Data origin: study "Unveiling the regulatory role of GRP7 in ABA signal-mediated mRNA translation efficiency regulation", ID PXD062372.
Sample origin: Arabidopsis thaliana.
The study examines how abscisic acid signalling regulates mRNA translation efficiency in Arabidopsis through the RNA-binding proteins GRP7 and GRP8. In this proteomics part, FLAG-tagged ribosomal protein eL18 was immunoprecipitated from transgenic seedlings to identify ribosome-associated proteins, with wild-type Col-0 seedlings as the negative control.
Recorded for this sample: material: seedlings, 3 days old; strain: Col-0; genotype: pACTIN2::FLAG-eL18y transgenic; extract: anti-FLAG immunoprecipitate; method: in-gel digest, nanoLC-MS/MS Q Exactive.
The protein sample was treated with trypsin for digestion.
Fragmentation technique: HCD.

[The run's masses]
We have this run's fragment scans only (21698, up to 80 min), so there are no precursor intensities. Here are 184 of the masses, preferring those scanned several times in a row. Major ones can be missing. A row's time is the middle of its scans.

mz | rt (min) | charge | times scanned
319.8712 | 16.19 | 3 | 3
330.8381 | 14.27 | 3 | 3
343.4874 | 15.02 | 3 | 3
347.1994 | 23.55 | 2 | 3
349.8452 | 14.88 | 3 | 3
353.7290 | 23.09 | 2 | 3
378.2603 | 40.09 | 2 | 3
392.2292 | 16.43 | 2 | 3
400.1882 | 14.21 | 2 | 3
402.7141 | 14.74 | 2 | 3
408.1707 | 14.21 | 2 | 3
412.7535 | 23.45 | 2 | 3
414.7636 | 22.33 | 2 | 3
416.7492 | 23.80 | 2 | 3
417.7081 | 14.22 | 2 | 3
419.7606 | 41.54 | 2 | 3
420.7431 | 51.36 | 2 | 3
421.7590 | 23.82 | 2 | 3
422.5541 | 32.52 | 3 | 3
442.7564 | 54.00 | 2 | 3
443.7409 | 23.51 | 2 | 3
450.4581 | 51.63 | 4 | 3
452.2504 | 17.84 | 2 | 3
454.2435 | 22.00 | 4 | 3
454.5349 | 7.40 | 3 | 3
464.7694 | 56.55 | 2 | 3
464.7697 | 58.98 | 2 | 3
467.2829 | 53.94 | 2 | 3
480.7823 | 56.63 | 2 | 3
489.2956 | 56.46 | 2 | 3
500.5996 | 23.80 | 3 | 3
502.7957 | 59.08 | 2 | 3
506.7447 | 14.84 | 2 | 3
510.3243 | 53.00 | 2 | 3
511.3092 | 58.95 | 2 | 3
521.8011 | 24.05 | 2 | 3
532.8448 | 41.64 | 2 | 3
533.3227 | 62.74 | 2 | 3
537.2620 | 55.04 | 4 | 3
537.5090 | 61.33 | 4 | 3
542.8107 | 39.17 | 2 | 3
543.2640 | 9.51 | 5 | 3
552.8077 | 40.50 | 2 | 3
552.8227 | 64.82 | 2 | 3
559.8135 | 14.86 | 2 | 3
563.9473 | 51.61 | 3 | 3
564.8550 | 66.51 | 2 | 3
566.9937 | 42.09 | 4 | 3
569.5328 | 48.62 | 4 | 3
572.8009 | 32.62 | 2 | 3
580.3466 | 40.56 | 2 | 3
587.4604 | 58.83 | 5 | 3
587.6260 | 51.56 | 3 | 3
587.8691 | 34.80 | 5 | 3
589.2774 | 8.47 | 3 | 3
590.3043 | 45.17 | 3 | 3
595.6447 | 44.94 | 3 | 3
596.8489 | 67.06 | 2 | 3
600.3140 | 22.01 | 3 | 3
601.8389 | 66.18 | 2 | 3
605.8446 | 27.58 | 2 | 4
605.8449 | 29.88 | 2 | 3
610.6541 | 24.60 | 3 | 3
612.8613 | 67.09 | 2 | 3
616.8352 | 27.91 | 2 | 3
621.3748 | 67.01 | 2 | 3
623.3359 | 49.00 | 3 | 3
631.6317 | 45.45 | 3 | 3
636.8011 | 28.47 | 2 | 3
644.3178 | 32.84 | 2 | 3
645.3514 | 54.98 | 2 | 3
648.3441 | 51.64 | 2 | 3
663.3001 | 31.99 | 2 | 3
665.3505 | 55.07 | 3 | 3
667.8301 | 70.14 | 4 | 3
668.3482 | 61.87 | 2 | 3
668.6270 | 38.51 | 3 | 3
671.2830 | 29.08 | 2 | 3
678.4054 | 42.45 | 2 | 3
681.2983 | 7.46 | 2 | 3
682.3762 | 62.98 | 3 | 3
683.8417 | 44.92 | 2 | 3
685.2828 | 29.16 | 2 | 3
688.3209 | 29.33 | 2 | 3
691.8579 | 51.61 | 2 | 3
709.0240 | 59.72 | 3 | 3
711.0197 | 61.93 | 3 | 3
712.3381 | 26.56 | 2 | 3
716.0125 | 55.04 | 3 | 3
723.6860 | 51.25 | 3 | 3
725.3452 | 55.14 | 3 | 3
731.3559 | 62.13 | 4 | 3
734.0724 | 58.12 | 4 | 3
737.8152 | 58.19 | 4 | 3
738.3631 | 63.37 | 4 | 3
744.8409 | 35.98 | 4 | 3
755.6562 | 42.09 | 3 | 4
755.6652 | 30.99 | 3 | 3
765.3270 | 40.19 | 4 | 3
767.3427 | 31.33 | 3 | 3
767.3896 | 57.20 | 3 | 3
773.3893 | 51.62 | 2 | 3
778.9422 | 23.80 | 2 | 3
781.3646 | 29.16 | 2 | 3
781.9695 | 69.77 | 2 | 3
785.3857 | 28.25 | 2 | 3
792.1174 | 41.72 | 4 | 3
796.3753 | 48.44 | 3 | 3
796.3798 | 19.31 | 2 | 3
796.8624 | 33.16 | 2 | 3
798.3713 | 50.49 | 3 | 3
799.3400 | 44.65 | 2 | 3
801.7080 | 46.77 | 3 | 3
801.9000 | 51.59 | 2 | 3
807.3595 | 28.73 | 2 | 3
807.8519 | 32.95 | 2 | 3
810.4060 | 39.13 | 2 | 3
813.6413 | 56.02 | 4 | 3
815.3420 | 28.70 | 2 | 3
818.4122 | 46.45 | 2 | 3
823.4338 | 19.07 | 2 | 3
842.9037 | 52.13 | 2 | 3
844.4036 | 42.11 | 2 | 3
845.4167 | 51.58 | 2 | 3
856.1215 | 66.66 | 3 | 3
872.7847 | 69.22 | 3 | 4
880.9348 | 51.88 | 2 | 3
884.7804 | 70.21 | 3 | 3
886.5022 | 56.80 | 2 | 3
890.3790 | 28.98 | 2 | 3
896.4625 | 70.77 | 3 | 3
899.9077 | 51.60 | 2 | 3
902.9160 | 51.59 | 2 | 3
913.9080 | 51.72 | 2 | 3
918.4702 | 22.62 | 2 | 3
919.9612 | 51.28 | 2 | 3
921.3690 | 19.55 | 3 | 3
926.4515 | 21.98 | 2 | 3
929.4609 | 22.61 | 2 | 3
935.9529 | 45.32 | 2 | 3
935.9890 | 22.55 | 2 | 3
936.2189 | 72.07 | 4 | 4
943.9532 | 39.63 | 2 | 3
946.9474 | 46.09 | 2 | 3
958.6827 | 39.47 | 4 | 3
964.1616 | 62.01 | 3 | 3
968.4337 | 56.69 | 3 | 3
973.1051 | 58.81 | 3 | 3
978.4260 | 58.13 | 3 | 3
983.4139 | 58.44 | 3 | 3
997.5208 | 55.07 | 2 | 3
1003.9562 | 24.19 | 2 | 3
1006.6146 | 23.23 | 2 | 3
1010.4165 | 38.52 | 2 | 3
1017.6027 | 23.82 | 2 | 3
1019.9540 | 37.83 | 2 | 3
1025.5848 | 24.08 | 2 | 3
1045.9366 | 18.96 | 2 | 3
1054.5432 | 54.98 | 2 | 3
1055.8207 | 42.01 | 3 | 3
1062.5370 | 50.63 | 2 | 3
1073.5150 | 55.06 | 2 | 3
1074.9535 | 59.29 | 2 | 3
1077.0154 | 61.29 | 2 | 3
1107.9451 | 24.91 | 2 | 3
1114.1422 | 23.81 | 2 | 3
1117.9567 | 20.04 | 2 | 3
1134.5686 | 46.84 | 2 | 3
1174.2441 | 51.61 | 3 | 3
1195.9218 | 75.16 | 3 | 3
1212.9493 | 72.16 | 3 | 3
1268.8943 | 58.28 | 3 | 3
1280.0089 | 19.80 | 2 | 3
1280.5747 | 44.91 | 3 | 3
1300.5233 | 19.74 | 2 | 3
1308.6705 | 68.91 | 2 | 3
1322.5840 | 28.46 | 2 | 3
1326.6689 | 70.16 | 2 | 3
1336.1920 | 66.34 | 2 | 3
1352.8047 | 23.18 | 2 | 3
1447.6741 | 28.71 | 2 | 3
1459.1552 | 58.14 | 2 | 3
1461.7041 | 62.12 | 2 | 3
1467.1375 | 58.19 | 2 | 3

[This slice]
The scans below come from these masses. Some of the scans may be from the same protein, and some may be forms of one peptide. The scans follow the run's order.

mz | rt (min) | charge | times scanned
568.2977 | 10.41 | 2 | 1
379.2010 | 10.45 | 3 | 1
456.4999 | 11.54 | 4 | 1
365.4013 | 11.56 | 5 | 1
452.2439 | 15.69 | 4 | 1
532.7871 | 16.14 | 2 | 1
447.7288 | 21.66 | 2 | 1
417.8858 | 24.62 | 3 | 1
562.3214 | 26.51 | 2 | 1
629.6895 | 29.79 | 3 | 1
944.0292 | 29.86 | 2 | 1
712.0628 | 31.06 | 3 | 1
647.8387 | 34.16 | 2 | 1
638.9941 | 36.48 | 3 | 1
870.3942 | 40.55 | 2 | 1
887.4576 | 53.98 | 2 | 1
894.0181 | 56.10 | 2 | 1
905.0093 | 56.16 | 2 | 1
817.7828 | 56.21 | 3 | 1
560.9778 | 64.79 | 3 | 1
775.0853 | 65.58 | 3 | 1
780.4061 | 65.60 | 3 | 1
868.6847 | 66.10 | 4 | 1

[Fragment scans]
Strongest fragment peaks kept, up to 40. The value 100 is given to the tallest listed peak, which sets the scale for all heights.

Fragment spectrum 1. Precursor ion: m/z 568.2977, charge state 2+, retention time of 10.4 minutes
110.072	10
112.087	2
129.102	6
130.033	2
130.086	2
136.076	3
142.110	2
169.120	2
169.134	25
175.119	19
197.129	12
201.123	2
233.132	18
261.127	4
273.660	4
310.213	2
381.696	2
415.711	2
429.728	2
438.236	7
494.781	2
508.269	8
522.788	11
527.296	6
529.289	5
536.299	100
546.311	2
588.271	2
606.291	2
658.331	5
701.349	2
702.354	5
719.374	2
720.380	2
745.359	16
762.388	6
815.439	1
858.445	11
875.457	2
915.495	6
Peaks accounted for: 175.12 = y1 +R, 546.31 = y4 +TNR, 273.66 = y4++, 762.39 = y6 +SE, 381.70 = y6++, 438.24 = y7++ +I, 494.78 = y8++ +I, 261.13 = b2 +M(+15.99)I, 529.29 = y4-NH3, 658.33 = y5-NH3, 745.36 = y6-NH3, 858.45 = y7-NH3, 429.73 = y7-NH3++, 197.13 = b2-CH4SO, 310.21 = b3-CH4SO, 233.13 = a2, 536.30 = parent-CH4SO++, 112.09 = R-NH3 immonium
Sequences that fit:
  M(+15.99)IISETNRR - 99%

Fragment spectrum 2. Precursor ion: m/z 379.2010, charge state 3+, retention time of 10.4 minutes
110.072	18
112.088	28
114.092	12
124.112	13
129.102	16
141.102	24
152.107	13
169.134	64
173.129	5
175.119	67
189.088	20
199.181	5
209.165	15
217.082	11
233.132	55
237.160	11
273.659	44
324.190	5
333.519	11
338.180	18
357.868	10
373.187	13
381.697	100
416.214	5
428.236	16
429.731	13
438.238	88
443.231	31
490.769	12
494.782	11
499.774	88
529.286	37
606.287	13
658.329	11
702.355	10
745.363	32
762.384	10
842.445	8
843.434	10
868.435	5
The same neutral mass as scan 1, in a different charge state and at about the same time. Recurring here: that scan's y1, y4++, y6, y6++, y7++ and y8++.
Peaks accounted for: 175.12 = y1 +R, 273.66 = y4++ +TNR, 338.18 = y5++ +E, 762.38 = y6 +S, 381.70 = y6++, 438.24 = y7++ +I, 494.78 = y8++ +I, 428.24 = y3-NH3, 529.29 = y4-NH3, 658.33 = y5-NH3, 745.36 = y6-NH3, 373.19 = y6-NH3++, 443.23 = b4-H2O, 233.13 = a2, 357.87 = parent-CH4SO+++, 189.09 = int(SE-CO), 217.08 = int(SE), 112.09 = R-NH3 immonium
Sequences that fit:
  M(+15.99)IISETNRR - 99%

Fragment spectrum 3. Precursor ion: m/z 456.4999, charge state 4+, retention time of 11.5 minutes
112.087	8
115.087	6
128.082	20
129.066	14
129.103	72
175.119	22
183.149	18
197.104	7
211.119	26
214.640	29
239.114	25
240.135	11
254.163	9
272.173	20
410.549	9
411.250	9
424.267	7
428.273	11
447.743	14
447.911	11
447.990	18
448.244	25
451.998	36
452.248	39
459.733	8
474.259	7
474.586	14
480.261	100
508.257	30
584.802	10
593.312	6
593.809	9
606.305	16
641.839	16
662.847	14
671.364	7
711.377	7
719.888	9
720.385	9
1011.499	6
Peaks accounted for: 175.12 = y1 +R, 272.17 = y2 +P, 428.27 = y3 +R, 214.64 = y3++, 459.73 = y9++, 508.26 = y10++ +P, 671.36 = y13++ +LGR, 447.91 = y13+++, 719.89 = y14++ +P, 480.26 = y14+++, 254.16 = y2-H2O, 411.25 = y3-NH3, 606.31 = y12-NH3++, 662.85 = y13-NH3++, 711.38 = y14-NH3++, 239.11 = b2-H2O, 452.00 = parent-H2O++++, 452.25 = parent-NH3++++, 424.27 = int(PLGR), 112.09 = R-NH3 immonium, 720.39 = y14++ isotope
Sequences that fit:
  QQKPLGRPFGGGGDRPR - 90%

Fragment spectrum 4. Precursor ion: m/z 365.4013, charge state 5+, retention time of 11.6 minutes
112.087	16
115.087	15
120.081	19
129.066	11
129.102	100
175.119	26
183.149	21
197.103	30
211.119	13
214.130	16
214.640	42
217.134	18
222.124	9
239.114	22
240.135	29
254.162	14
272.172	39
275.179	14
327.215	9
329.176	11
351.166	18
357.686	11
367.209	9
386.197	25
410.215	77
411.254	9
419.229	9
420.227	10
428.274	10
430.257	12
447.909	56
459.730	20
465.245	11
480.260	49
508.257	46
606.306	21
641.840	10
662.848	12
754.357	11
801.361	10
Same neutral mass as scan 3, in a different charge state and at about the same time. Recurring here: that scan's y1, y2, y3, y3++, y9++, y10++, y13+++ and y14+++.
Peaks accounted for: 175.12 = y1 +R, 272.17 = y2 +P, 428.27 = y3 +R, 214.64 = y3++, 329.18 = y6++ +GGD, 357.69 = y7++ +G, 386.20 = y8++ +G, 459.73 = y9++ +F, 508.26 = y10++ +P, 410.22 = y12+++ +GR, 447.91 = y13+++ +L, 480.26 = y14+++ +P, 254.16 = y2-H2O, 754.36 = y8-NH3, 606.31 = y12-NH3++, 662.85 = y13-NH3++, 239.11 = b2-H2O, 367.21 = b3-H2O, 465.25 = b4-NH3, 214.13 = int(GR), 327.22 = int(LGR), 112.09 = R-NH3 immonium, 120.08 = F immonium
Sequences that fit:
  QQKPLGRPFGGGGDRPR - 99%

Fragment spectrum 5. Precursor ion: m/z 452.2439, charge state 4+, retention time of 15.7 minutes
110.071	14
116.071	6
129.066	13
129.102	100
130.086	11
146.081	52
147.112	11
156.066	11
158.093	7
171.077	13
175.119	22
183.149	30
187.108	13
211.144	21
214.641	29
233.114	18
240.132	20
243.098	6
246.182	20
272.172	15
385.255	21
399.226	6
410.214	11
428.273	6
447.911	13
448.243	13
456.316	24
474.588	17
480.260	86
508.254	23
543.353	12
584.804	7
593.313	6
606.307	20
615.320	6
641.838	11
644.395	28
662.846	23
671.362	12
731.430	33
Compared with scan 4, the neutral mass is about 17.02 Da lighter. The peaks in common include scan 4's y1, y2, y3, y3++, y10++, y12+++, y13+++ and y14+++.
Peaks accounted for: 175.12 = y1 +R, 272.17 = y2 +P, 428.27 = y3 +R, 214.64 = y3++, 508.25 = y10++, 410.21 = y12+++ +GR, 671.36 = y13++ +L, 447.91 = y13+++, 480.26 = y14+++ +P, 158.09 = y1-NH3, 606.31 = y12-NH3++, 662.85 = y13-NH3++, 448.24 = y13+++ isotope
Sequences that fit:
  (-17.03)-QQKPLGRPFGGGGDRPR - 90%

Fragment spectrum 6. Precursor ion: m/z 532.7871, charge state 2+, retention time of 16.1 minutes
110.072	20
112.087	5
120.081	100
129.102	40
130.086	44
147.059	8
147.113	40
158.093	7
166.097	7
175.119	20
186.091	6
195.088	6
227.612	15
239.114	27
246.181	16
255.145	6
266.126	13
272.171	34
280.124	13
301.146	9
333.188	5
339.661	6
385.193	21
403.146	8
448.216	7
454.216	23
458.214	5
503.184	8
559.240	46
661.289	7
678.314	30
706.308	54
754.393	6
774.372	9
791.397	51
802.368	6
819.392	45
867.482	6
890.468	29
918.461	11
Peaks accounted for: 147.11 = y1 +K, 246.18 = y2 +V, 385.19 = b3 +RNN, 559.24 = b4 +C(+71.04), 280.12 = b4++, 706.31 = b5 +F, 819.39 = b6 +L, 918.46 = b7 +V, 129.10 = y1-H2O, 130.09 = y1-NH3, 802.37 = b6-NH3, 678.31 = a5, 791.40 = a6, 890.47 = a7, 112.09 = R-NH3 immonium, 120.08 = F immonium
Sequences that fit:
  RNNC(+71.04)FLVK - 90%

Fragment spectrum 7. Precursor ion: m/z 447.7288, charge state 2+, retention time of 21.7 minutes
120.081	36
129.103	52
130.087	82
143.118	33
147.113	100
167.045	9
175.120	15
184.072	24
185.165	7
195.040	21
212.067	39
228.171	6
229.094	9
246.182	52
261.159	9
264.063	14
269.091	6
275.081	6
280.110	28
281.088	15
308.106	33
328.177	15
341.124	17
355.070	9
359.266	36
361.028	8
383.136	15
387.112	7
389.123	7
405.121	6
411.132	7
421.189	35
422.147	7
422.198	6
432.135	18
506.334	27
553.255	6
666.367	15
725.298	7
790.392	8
Relative to scan 6, the neutral mass is about 170.12 Da lighter. Shared peaks include scan 6's y1 and y2. Shifted by that mass: that scan's b4 to 389.12 (b3 here).
Peaks accounted for: 147.11 = y1 +K, 246.18 = y2 +V, 359.27 = y3 +L, 506.33 = y4 +F, 666.37 = y5 +C(+57.02), 229.09 = b2 +NN, 389.12 = b3 +C(+57.02), 129.10 = y1-H2O, 130.09 = y1-NH3, 228.17 = y2-H2O, 212.07 = b2-NH3, 261.16 = int(FL), 275.08 = int(NC(+57.02)), 280.11 = int(C(+57.02)F-CO), 308.11 = int(C(+57.02)F), 421.19 = int(C(+57.02)FL), 422.15 = int(NC(+57.02)F), 120.08 = F immonium
Sequences that fit:
  NNC(+57.02)FLVK - 98%

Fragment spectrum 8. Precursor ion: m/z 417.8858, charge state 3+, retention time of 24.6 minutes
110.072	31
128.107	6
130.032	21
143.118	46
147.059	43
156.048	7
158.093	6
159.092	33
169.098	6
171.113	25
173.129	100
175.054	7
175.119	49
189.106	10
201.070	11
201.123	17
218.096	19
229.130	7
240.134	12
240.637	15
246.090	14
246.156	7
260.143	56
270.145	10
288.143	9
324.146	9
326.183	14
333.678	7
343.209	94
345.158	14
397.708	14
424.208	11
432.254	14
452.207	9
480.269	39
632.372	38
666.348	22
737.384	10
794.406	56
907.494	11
Peaks accounted for: none made
Sequences that fit: unidentified

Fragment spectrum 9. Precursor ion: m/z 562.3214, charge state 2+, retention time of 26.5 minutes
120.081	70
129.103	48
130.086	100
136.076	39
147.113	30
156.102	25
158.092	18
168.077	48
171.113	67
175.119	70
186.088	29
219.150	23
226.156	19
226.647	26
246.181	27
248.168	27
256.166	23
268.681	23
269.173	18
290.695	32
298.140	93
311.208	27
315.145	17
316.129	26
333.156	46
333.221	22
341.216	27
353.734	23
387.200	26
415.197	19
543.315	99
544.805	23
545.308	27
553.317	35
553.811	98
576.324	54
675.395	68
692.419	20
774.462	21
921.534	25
Peaks accounted for: 175.12 = y1 +R, 692.42 = y5, 186.09 = b2 +QG, 333.16 = b3 +F, 576.32 = y4-NH3, 675.40 = y5-NH3, 774.46 = y6-NH3, 921.53 = y7-NH3, 168.08 = b2-H2O, 315.15 = b3-H2O, 316.13 = b3-NH3, 415.20 = b4-NH3, 158.09 = a2, 553.32 = parent-H2O++, 553.81 = parent-NH3++, 120.08 = F immonium, 136.08 = Y immonium
Sequences that fit:
  QGFVVYRVR - 99%

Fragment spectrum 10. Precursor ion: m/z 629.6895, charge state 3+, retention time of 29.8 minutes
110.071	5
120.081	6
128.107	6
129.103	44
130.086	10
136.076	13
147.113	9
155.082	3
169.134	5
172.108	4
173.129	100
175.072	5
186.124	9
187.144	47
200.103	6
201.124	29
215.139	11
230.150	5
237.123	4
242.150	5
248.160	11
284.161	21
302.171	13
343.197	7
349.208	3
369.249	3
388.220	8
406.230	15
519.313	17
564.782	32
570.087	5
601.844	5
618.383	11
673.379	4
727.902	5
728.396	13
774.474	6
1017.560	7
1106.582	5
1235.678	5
Peaks accounted for: 147.11 = y1 +K, 248.16 = y2 +T, 349.21 = y3 +T, 406.23 = y4 +G, 519.31 = y5 +L, 618.38 = y6 +V, 774.47 = y8 +GV, 1017.56 = y10 +DQ, 601.84 = y12++ +GK, 201.12 = b2 +TV, 302.17 = b3 +T, 129.10 = y1-H2O, 130.09 = y1-NH3, 230.15 = y2-H2O, 388.22 = y4-H2O, 727.90 = y15-H2O++, 728.40 = y15-NH3++, 284.16 = b3-H2O, 173.13 = a2, 172.11 = int(QA-CO), 186.12 = int(GK), 187.14 = int(TI-CO), 200.10 = int(QA), 215.14 = int(TI), 242.15 = int(IQ), 343.20 = int(TIQ), 369.25 = int(GVVL)
Sequences that fit:
  TVTIQAAGKDQGVVLGTTK - 99%

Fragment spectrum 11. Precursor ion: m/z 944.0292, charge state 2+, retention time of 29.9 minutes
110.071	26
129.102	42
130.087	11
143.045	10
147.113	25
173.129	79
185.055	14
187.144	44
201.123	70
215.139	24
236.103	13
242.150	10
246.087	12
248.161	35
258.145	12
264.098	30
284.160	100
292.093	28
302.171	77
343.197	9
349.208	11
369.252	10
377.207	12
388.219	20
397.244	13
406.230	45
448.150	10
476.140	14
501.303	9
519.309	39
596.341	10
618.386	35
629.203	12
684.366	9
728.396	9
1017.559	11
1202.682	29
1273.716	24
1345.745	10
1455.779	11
The same neutral mass as scan 10, in a different charge state and at about the same time. Recurring here: that scan's b2, b3, y1, y2, y3, y4, y6 and y10.
Peaks accounted for: 147.11 = y1 +K, 248.16 = y2 +T, 349.21 = y3 +T, 406.23 = y4 +G, 618.39 = y6 +VL, 1017.56 = y10, 1202.68 = y12 +GK, 1273.72 = y13 +A, 201.12 = b2 +TV, 302.17 = b3 +T, 129.10 = y1-H2O, 130.09 = y1-NH3, 388.22 = y4-H2O, 501.30 = y5-H2O, 1455.78 = y15-NH3, 728.40 = y15-NH3++, 284.16 = b3-H2O, 397.24 = b4-H2O, 596.34 = b6-H2O, 173.13 = a2, 187.14 = int(TI-CO), 215.14 = int(TI), 242.15 = int(IQ), 343.20 = int(TIQ), 369.25 = int(GVVL)
Sequences that fit:
  TVTIQAAGKDQGVVLGTTK - 99%

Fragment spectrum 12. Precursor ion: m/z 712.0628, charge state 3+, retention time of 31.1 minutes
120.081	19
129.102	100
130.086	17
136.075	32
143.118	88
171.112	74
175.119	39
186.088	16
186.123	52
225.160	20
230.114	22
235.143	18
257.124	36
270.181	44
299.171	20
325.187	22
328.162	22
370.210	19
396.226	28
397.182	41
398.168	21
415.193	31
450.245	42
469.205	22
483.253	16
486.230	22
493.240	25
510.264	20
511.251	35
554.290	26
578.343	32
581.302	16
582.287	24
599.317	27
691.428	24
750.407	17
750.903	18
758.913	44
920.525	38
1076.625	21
Peaks accounted for: 175.12 = y1 +R, 450.25 = y3 +FQ, 578.34 = y4 +K, 691.43 = y5 +L, 920.53 = y7 +TQ, 1076.63 = y9 +GV, 758.91 = y13++, 171.11 = b2 +GI, 270.18 = b3 +V, 750.41 = y13-NH3++, 599.32 = b12-NH3++, 143.12 = a2, 186.09 = int(QG), 186.12 = int(GK), 230.11 = int(TQ), 120.08 = F immonium, 136.08 = Y immonium, 750.90 = y13-NH3++ isotope
Sequences that fit:
  GIVYGKPTNQGVTQLKFQR - 99%

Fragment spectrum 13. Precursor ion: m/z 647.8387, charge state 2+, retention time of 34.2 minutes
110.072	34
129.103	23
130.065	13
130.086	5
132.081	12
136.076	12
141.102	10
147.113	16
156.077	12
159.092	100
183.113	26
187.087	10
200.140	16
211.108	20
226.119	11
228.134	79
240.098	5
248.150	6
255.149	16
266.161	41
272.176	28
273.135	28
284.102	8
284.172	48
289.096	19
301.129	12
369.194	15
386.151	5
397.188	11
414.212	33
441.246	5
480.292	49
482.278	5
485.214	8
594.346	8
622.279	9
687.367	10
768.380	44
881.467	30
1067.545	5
Peaks accounted for: 147.11 = y1 +K, 284.17 = y2 +H, 480.29 = y4 +PV, 768.38 = y6 +C(+71.04)N, 881.47 = y7 +I, 1067.55 = y8 +W, 228.13 = b2 +IN, 414.21 = b3 +W, 129.10 = y1-H2O, 130.09 = y1-NH3, 266.16 = y2-H2O, 211.11 = b2-NH3, 397.19 = b3-NH3, 200.14 = a2, 273.14 = int(NW-CO), 289.10 = int(C(+71.04)N), 301.13 = int(NW), 386.15 = int(C(+71.04)NP), 485.21 = int(C(+71.04)NPV), 110.07 = H immonium, 159.09 = W immonium
Sequences that fit:
  INWIC(+71.04)NPVHK - 75%

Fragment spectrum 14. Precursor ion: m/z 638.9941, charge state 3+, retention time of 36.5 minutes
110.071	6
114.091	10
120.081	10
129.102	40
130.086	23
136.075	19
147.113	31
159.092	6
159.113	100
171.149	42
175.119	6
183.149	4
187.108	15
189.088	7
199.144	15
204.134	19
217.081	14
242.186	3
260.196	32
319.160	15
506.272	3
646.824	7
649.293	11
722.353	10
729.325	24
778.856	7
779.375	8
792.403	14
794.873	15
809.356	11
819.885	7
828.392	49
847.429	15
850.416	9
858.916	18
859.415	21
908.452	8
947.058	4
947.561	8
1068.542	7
Peaks accounted for: 147.11 = y1 +K, 260.20 = y2 +L, 1068.54 = y8, 858.92 = y14++, 908.45 = y15++ +V, 199.14 = b2 +VV, 847.43 = b8, 722.35 = b12++, 828.39 = b14++ +PD, 129.10 = y1-H2O, 130.09 = y1-NH3, 819.89 = b14-NH3++, 171.15 = a2, 242.19 = a3, 136.08 = Y immonium, 859.42 = y14++ isotope
Sequences that fit:
  VVANQVVDNYYRPDLK, carrying a sodium ion in place of a proton (+21.982 Da) at an undetermined site - 40%

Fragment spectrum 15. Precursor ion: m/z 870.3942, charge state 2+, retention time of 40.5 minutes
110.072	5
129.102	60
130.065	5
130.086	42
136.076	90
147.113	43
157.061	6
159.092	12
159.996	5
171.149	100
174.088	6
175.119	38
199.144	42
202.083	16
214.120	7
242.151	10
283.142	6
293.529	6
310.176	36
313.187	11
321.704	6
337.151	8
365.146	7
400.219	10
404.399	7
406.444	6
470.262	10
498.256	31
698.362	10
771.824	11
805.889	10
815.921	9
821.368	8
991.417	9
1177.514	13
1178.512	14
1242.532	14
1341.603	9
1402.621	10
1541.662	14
Peaks accounted for: 147.11 = y1 +K, 310.18 = y2 +Y, 498.26 = y4 +ST, 1177.51 = y9, 1541.66 = y12 +NSY, 199.14 = b2 +VV, 313.19 = b3 +N, 400.22 = b4 +S, 1242.53 = b10, 129.10 = y1-H2O, 130.09 = y1-NH3, 171.15 = a2, 174.09 = int(NS-CO), 202.08 = int(NS), 214.12 = int(VN), 365.15 = int(NSY), 136.08 = Y immonium, 159.09 = W immonium, 1178.51 = y9 isotope
Sequences that fit:
  VVNSYWLNEDSTYK, carrying a sodium ion in place of a proton (+21.982 Da) at an undetermined site - 90%

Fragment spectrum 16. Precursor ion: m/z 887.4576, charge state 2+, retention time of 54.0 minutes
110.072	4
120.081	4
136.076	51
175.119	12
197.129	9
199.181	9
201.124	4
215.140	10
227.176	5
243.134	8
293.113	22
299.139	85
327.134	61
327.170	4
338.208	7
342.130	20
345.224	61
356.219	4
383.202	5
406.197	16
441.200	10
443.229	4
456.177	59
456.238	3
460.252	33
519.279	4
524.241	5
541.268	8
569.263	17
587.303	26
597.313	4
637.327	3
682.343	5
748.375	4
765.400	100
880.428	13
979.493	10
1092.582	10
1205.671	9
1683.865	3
Peaks accounted for: 175.12 = y1 +R, 345.22 = y3 +AV, 460.25 = y4 +N(+0.98), 597.31 = y5 +H, 765.40 = y7 +PA, 383.20 = y7++, 880.43 = y8 +D, 979.49 = y9 +V, 1092.58 = y10 +L, 1205.67 = y11 +I, 327.13 = b2 +YY, 456.18 = b3 +E, 569.26 = b4 +I, 682.34 = b5 +I, 443.23 = y4-NH3, 748.38 = y7-NH3, 299.14 = a2, 541.27 = a4, 199.18 = int(II-CO), 215.14 = int(EI-CO), 227.18 = int(II), 243.13 = int(EI), 293.11 = int(YE), 338.21 = int(EII-H2O), 356.22 = int(EII), 406.20 = int(YEI), 519.28 = int(YEII), 110.07 = H immonium, 136.08 = Y immonium
Sequences that fit:
  YYEIILVDPAHN(+0.98)AVR - 99%

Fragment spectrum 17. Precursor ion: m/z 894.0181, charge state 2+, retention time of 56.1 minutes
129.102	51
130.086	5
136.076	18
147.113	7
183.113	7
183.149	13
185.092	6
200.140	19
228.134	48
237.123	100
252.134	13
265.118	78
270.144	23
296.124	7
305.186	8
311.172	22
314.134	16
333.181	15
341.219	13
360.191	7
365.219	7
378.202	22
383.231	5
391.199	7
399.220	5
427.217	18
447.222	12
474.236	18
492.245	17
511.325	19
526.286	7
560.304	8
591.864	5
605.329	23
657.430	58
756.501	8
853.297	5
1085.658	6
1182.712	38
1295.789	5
Peaks accounted for: 147.11 = y1 +K, 657.43 = y6, 756.50 = y7 +V, 1085.66 = y10 +SEI, 1182.71 = y11 +P, 591.86 = y11++, 1295.79 = y12 +L, 265.12 = b2 +TY, 378.20 = b3 +L, 492.25 = b4 +N, 605.33 = b5 +L, 129.10 = y1-H2O, 130.09 = y1-NH3, 360.19 = b3-H2O, 474.24 = b4-H2O, 237.12 = a2, 185.09 = int(PS), 200.14 = int(LN-CO), 228.13 = int(LN), 252.13 = int(PAT-H2O), 270.14 = int(PAT), 296.12 = int(PSE-H2O), 314.13 = int(PSE), 341.22 = int(LNL), 383.23 = int(PATL), 391.20 = int(YLN), 427.22 = int(LPSE), 511.33 = int(PATLK), 526.29 = int(PSEIV), 136.08 = Y immonium
Sequences that fit:
  TYLNLPSEIVPATLKK - 99%

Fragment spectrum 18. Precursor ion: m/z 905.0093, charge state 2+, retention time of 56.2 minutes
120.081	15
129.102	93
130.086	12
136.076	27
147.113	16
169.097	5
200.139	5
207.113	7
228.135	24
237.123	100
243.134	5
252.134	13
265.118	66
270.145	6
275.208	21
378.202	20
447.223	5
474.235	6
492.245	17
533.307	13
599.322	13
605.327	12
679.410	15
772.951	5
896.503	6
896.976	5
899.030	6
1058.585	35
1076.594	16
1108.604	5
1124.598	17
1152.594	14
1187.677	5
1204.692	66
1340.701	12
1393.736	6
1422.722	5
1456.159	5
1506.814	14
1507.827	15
Peaks accounted for: 147.11 = y1 +K, 275.21 = y2 +K, 1204.69 = y11, 772.95 = y14++ +LNL, 265.12 = b2 +TY, 378.20 = b3 +L, 492.25 = b4 +N, 605.33 = b5 +L, 1152.59 = b10, 129.10 = y1-H2O, 130.09 = y1-NH3, 474.24 = b4-H2O, 237.12 = a2, 1124.60 = a10, 896.50 = parent-NH3++, 169.10 = int(PA), 200.14 = int(LN-CO), 228.14 = int(LN), 252.13 = int(PAT-H2O), 270.15 = int(PAT), 136.08 = Y immonium
Sequences that fit:
  TYLNLPSEIVPATLKK plus a sodium ion in place of a proton (+21.982 Da), site not determined - 40%

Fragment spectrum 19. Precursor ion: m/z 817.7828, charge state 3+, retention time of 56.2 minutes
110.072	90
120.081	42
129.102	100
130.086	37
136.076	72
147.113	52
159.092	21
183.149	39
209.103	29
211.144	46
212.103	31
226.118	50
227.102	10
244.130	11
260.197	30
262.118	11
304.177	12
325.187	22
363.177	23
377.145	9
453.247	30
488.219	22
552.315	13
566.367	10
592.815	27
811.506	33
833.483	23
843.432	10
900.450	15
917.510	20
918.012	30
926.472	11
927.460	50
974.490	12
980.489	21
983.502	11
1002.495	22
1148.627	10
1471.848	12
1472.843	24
Peaks accounted for: 147.11 = y1 +K, 260.20 = y2 +I, 811.51 = y7, 1148.63 = y10 +E(+21.98)SV, 1471.85 = y13 +PLI, 917.51 = y16++ +PQH, 244.13 = b2 +KD, 843.43 = b7, 980.49 = b8 +H, 926.47 = b16++, 129.10 = y1-H2O, 130.09 = y1-NH3, 226.12 = b2-H2O, 227.10 = b2-NH3, 488.22 = b4-NH3, 974.49 = b17-NH3++, 183.15 = int(LP-CO), 211.14 = int(LP), 212.10 = int(PN), 262.12 = int(FN), 325.19 = int(NLP), 363.18 = int(PQH), 377.15 = int(DFN), 453.25 = int(NLPQ), 552.32 = int(PNLQV), 110.07 = H immonium, 120.08 = F immonium, 918.01 = y16++ isotope
Sequences that fit:
  KDFNLPQHPLIESVPNLQVIK and a sodium ion in place of a proton (+21.982 Da), position not fixed by the fragments - 40%

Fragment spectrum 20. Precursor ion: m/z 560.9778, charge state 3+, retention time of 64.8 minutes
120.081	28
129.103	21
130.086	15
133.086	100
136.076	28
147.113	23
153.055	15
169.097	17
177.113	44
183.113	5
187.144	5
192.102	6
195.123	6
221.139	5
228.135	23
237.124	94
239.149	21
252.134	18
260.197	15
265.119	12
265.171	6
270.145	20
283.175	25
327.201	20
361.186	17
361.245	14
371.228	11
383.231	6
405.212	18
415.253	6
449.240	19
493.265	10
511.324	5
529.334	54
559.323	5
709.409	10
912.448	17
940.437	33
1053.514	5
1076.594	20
Compared with scan 17, the neutral mass is about 106.11 Da lighter. Shared peaks include scan 17's b2 and y1. Moved by the same mass: that scan's y11 to 1076.59 (y10 here).
Peaks accounted for: 147.11 = y1 +K, 260.20 = y2 +L, 361.25 = y3 +T, 529.33 = y5 +PA, 265.17 = y5++, 1076.59 = y10, 265.12 = b2 +TY, 940.44 = b8, 1053.51 = b9 +I, 129.10 = y1-H2O, 130.09 = y1-NH3, 415.25 = y4-NH3, 511.32 = y5-H2O, 237.12 = a2, 912.45 = a8, 169.10 = int(PA), 228.14 = int(LN), 252.13 = int(PAT-H2O), 270.15 = int(PAT), 383.23 = int(PATL), 136.08 = Y immonium
Sequences that fit:
  TYLNLPSEIVPATLK plus a sodium ion in place of a proton (+21.982 Da), site not determined - 90%

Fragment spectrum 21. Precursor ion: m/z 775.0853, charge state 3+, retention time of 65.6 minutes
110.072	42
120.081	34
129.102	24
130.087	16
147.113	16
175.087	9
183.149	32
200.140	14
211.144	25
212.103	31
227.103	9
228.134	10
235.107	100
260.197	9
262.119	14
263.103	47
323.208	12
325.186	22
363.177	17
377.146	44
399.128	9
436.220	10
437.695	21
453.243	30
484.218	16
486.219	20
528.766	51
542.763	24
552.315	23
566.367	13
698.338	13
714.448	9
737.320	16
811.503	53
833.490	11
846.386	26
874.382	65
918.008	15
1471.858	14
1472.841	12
Peaks accounted for: 147.11 = y1 +K, 260.20 = y2 +I, 714.45 = y6, 811.50 = y7 +P, 399.13 = b3 +D(+21.98)FN, 737.32 = b6 +LPQ, 874.38 = b7 +H, 437.70 = b7++, 486.22 = b8++ +P, 542.76 = b9++ +L, 129.10 = y1-H2O, 130.09 = y1-NH3, 698.34 = b12-H2O++, 846.39 = a7, 325.19 = int(NLP), 363.18 = int(PQH), 453.24 = int(NLPQ), 552.32 = int(PNLQV), 110.07 = H immonium, 120.08 = F immonium
Sequences that fit:
  DFNLPQHPLIESVPNLQVIK and a sodium ion in place of a proton (+21.982 Da), position not fixed by the fragments - 40%

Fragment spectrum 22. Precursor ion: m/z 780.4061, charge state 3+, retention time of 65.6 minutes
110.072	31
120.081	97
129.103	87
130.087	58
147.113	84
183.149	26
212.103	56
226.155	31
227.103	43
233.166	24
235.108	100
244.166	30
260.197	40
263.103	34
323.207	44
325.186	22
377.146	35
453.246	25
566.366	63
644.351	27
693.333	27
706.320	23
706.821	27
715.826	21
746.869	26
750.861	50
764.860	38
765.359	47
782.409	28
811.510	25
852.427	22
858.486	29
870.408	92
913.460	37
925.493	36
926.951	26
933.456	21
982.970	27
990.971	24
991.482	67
Peaks accounted for: 147.11 = y1 +K, 260.20 = y2 +I, 244.17 = y4++ +QV, 811.51 = y7 +PNL, 925.49 = y16++, 263.10 = b2 +DF, 377.15 = b3 +N, 764.86 = b13++, 870.41 = b15++ +PN, 926.95 = b16++ +L, 990.97 = b17++ +Q, 129.10 = y1-H2O, 130.09 = y1-NH3, 706.32 = b12-H2O++, 235.11 = a2, 212.10 = int(PN), 325.19 = int(NLP), 453.25 = int(NLPQ), 110.07 = H immonium, 120.08 = F immonium, 706.82 = b12-H2O++ isotope, 765.36 = b13++ isotope
Sequences that fit:
  DFNLPQHPLIESVPNLQVIK and a calcium ion in place of two protons (+37.947 Da), position not fixed by the fragments - 40%

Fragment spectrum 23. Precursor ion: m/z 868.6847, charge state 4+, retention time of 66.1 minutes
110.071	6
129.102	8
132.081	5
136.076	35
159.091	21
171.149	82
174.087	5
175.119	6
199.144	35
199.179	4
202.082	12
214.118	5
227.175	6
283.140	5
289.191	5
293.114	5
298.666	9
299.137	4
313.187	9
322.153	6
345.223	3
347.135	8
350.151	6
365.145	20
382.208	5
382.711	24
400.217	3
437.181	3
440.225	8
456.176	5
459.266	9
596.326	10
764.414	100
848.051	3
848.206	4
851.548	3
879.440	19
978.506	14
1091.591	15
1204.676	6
Against scan 15, this peptide measures about 1731.94 Da heavier. Recurring here: that scan's b2, b3 and b4.
Peaks accounted for: 175.12 = y1 +R, 345.22 = y3 +AV, 459.27 = y4 +N, 596.33 = y5 +H, 298.67 = y5++, 764.41 = y7 +PA, 382.71 = y7++, 879.44 = y8 +D, 440.23 = y8++, 978.51 = y9 +V, 1091.59 = y10 +L, 1204.68 = y11 +I, 199.14 = b2 +VV, 313.19 = b3 +N, 400.22 = b4 +S, 382.21 = b4-H2O, 171.15 = a2, 174.09 = int(NS-CO), 199.18 = int(II-CO), 202.08 = int(NS), 214.12 = int(VN), 227.18 = int(II), 293.11 = int(YE), 322.15 = int(YW-CO), 347.14 = int(NSY-H2O), 350.15 = int(YW), 365.15 = int(NSY), 437.18 = int(SYW), 456.18 = int(YYE), 110.07 = H immonium, 136.08 = Y immonium, 159.09 = W immonium
Sequences that fit:
  VVNSYWLNEDSTYKYYEIILVDPAHNAVR - 90%

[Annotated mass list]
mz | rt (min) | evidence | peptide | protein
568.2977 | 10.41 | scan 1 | M(+15.99)IISETNRR | RPS10B
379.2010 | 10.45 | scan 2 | M(+15.99)IISETNRR | RPS10B
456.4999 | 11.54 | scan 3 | QQKPLGRPFGGGGDRPR | RPS10B
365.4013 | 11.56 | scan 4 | QQKPLGRPFGGGGDRPR | RPS10B
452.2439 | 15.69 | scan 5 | (-17.03)-QQKPLGRPFGGGGDRPR | RPS10B
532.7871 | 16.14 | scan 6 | RNNC(+71.04)FLVK | RPL28C
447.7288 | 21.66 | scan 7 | NNC(+57.02)FLVK | RPL28C (or a close relative)
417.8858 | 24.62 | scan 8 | unlabelled | -
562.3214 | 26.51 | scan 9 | QGFVVYRVR | RPL15A (or a close relative)
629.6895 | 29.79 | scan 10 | TVTIQAAGKDQGVVLGTTK | RPL28C
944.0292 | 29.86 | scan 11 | TVTIQAAGKDQGVVLGTTK | RPL28C
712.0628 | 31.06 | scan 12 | GIVYGKPTNQGVTQLKFQR | RPL15A (or a close relative)
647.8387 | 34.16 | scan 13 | INWIC(+71.04)NPVHK (uncertain) | RPL15A (or a close relative), if the peptide is right
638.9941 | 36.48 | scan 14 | VVANQVVDNYYRPDLK + a sodium ion in place of a proton (+21.982 Da) (site open) (only a guess) | RPL28C, if the peptide is right
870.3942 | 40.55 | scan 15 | VVNSYWLNEDSTYK with a sodium ion in place of a proton (+21.982 Da); the site is not settled | RPL15A (or a close relative)
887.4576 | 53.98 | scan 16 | YYEIILVDPAHN(+0.98)AVR | RPL15A (or a close relative)
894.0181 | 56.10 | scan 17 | TYLNLPSEIVPATLKK | RPS10B
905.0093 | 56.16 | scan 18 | TYLNLPSEIVPATLKK and a sodium ion in place of a proton (+21.982 Da), position not fixed by the fragments (only a guess) | RPS10B, if the peptide is right
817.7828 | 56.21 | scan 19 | KDFNLPQHPLIESVPNLQVIK + a sodium ion in place of a proton (+21.982 Da) (site open) (only a guess) | RPS10B, if the peptide is right
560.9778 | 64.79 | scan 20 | TYLNLPSEIVPATLK with a sodium ion in place of a proton (+21.982 Da) (unlocalised) | RPS10B
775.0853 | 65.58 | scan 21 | DFNLPQHPLIESVPNLQVIK plus a sodium ion in place of a proton (+21.982 Da), site not determined (only a guess) | RPS10B, if the peptide is right
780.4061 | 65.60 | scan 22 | DFNLPQHPLIESVPNLQVIK + a calcium ion in place of two protons (+37.947 Da) (site open) (only a guess) | RPS10B, if the peptide is right
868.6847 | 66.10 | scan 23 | VVNSYWLNEDSTYKYYEIILVDPAHNAVR | RPL15A (or a close relative)

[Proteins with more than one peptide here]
- Scans 1, 2, 3, 4, 5, 17 and 20: 4 peptides of Small ribosomal subunit protein eS10y (RPS10B, Q9FFS8). These scans cover residues 1-9 and 79-111 of its 180 residues. Scans 18, 19, 21 and 22 may belong here too.
- Scans 6, 7, 10 and 11: 3 peptides of Large ribosomal subunit protein eL28y (RPL28C, Q9M0E2). These scans cover residues 15-22 and 56-74 of its 143 residues. 1 of the peptides could also come from a close relative. Scan 14 may belong here too.
- Scans 9, 12, 15, 16 and 23: 5 peptides of Large ribosomal subunit protein eL15z (RPL15A, O23515). These scans cover residues 57-65, 78-96 and 115-143 of its 204 residues. Each could also come from a close relative. Scan 13 may belong here too.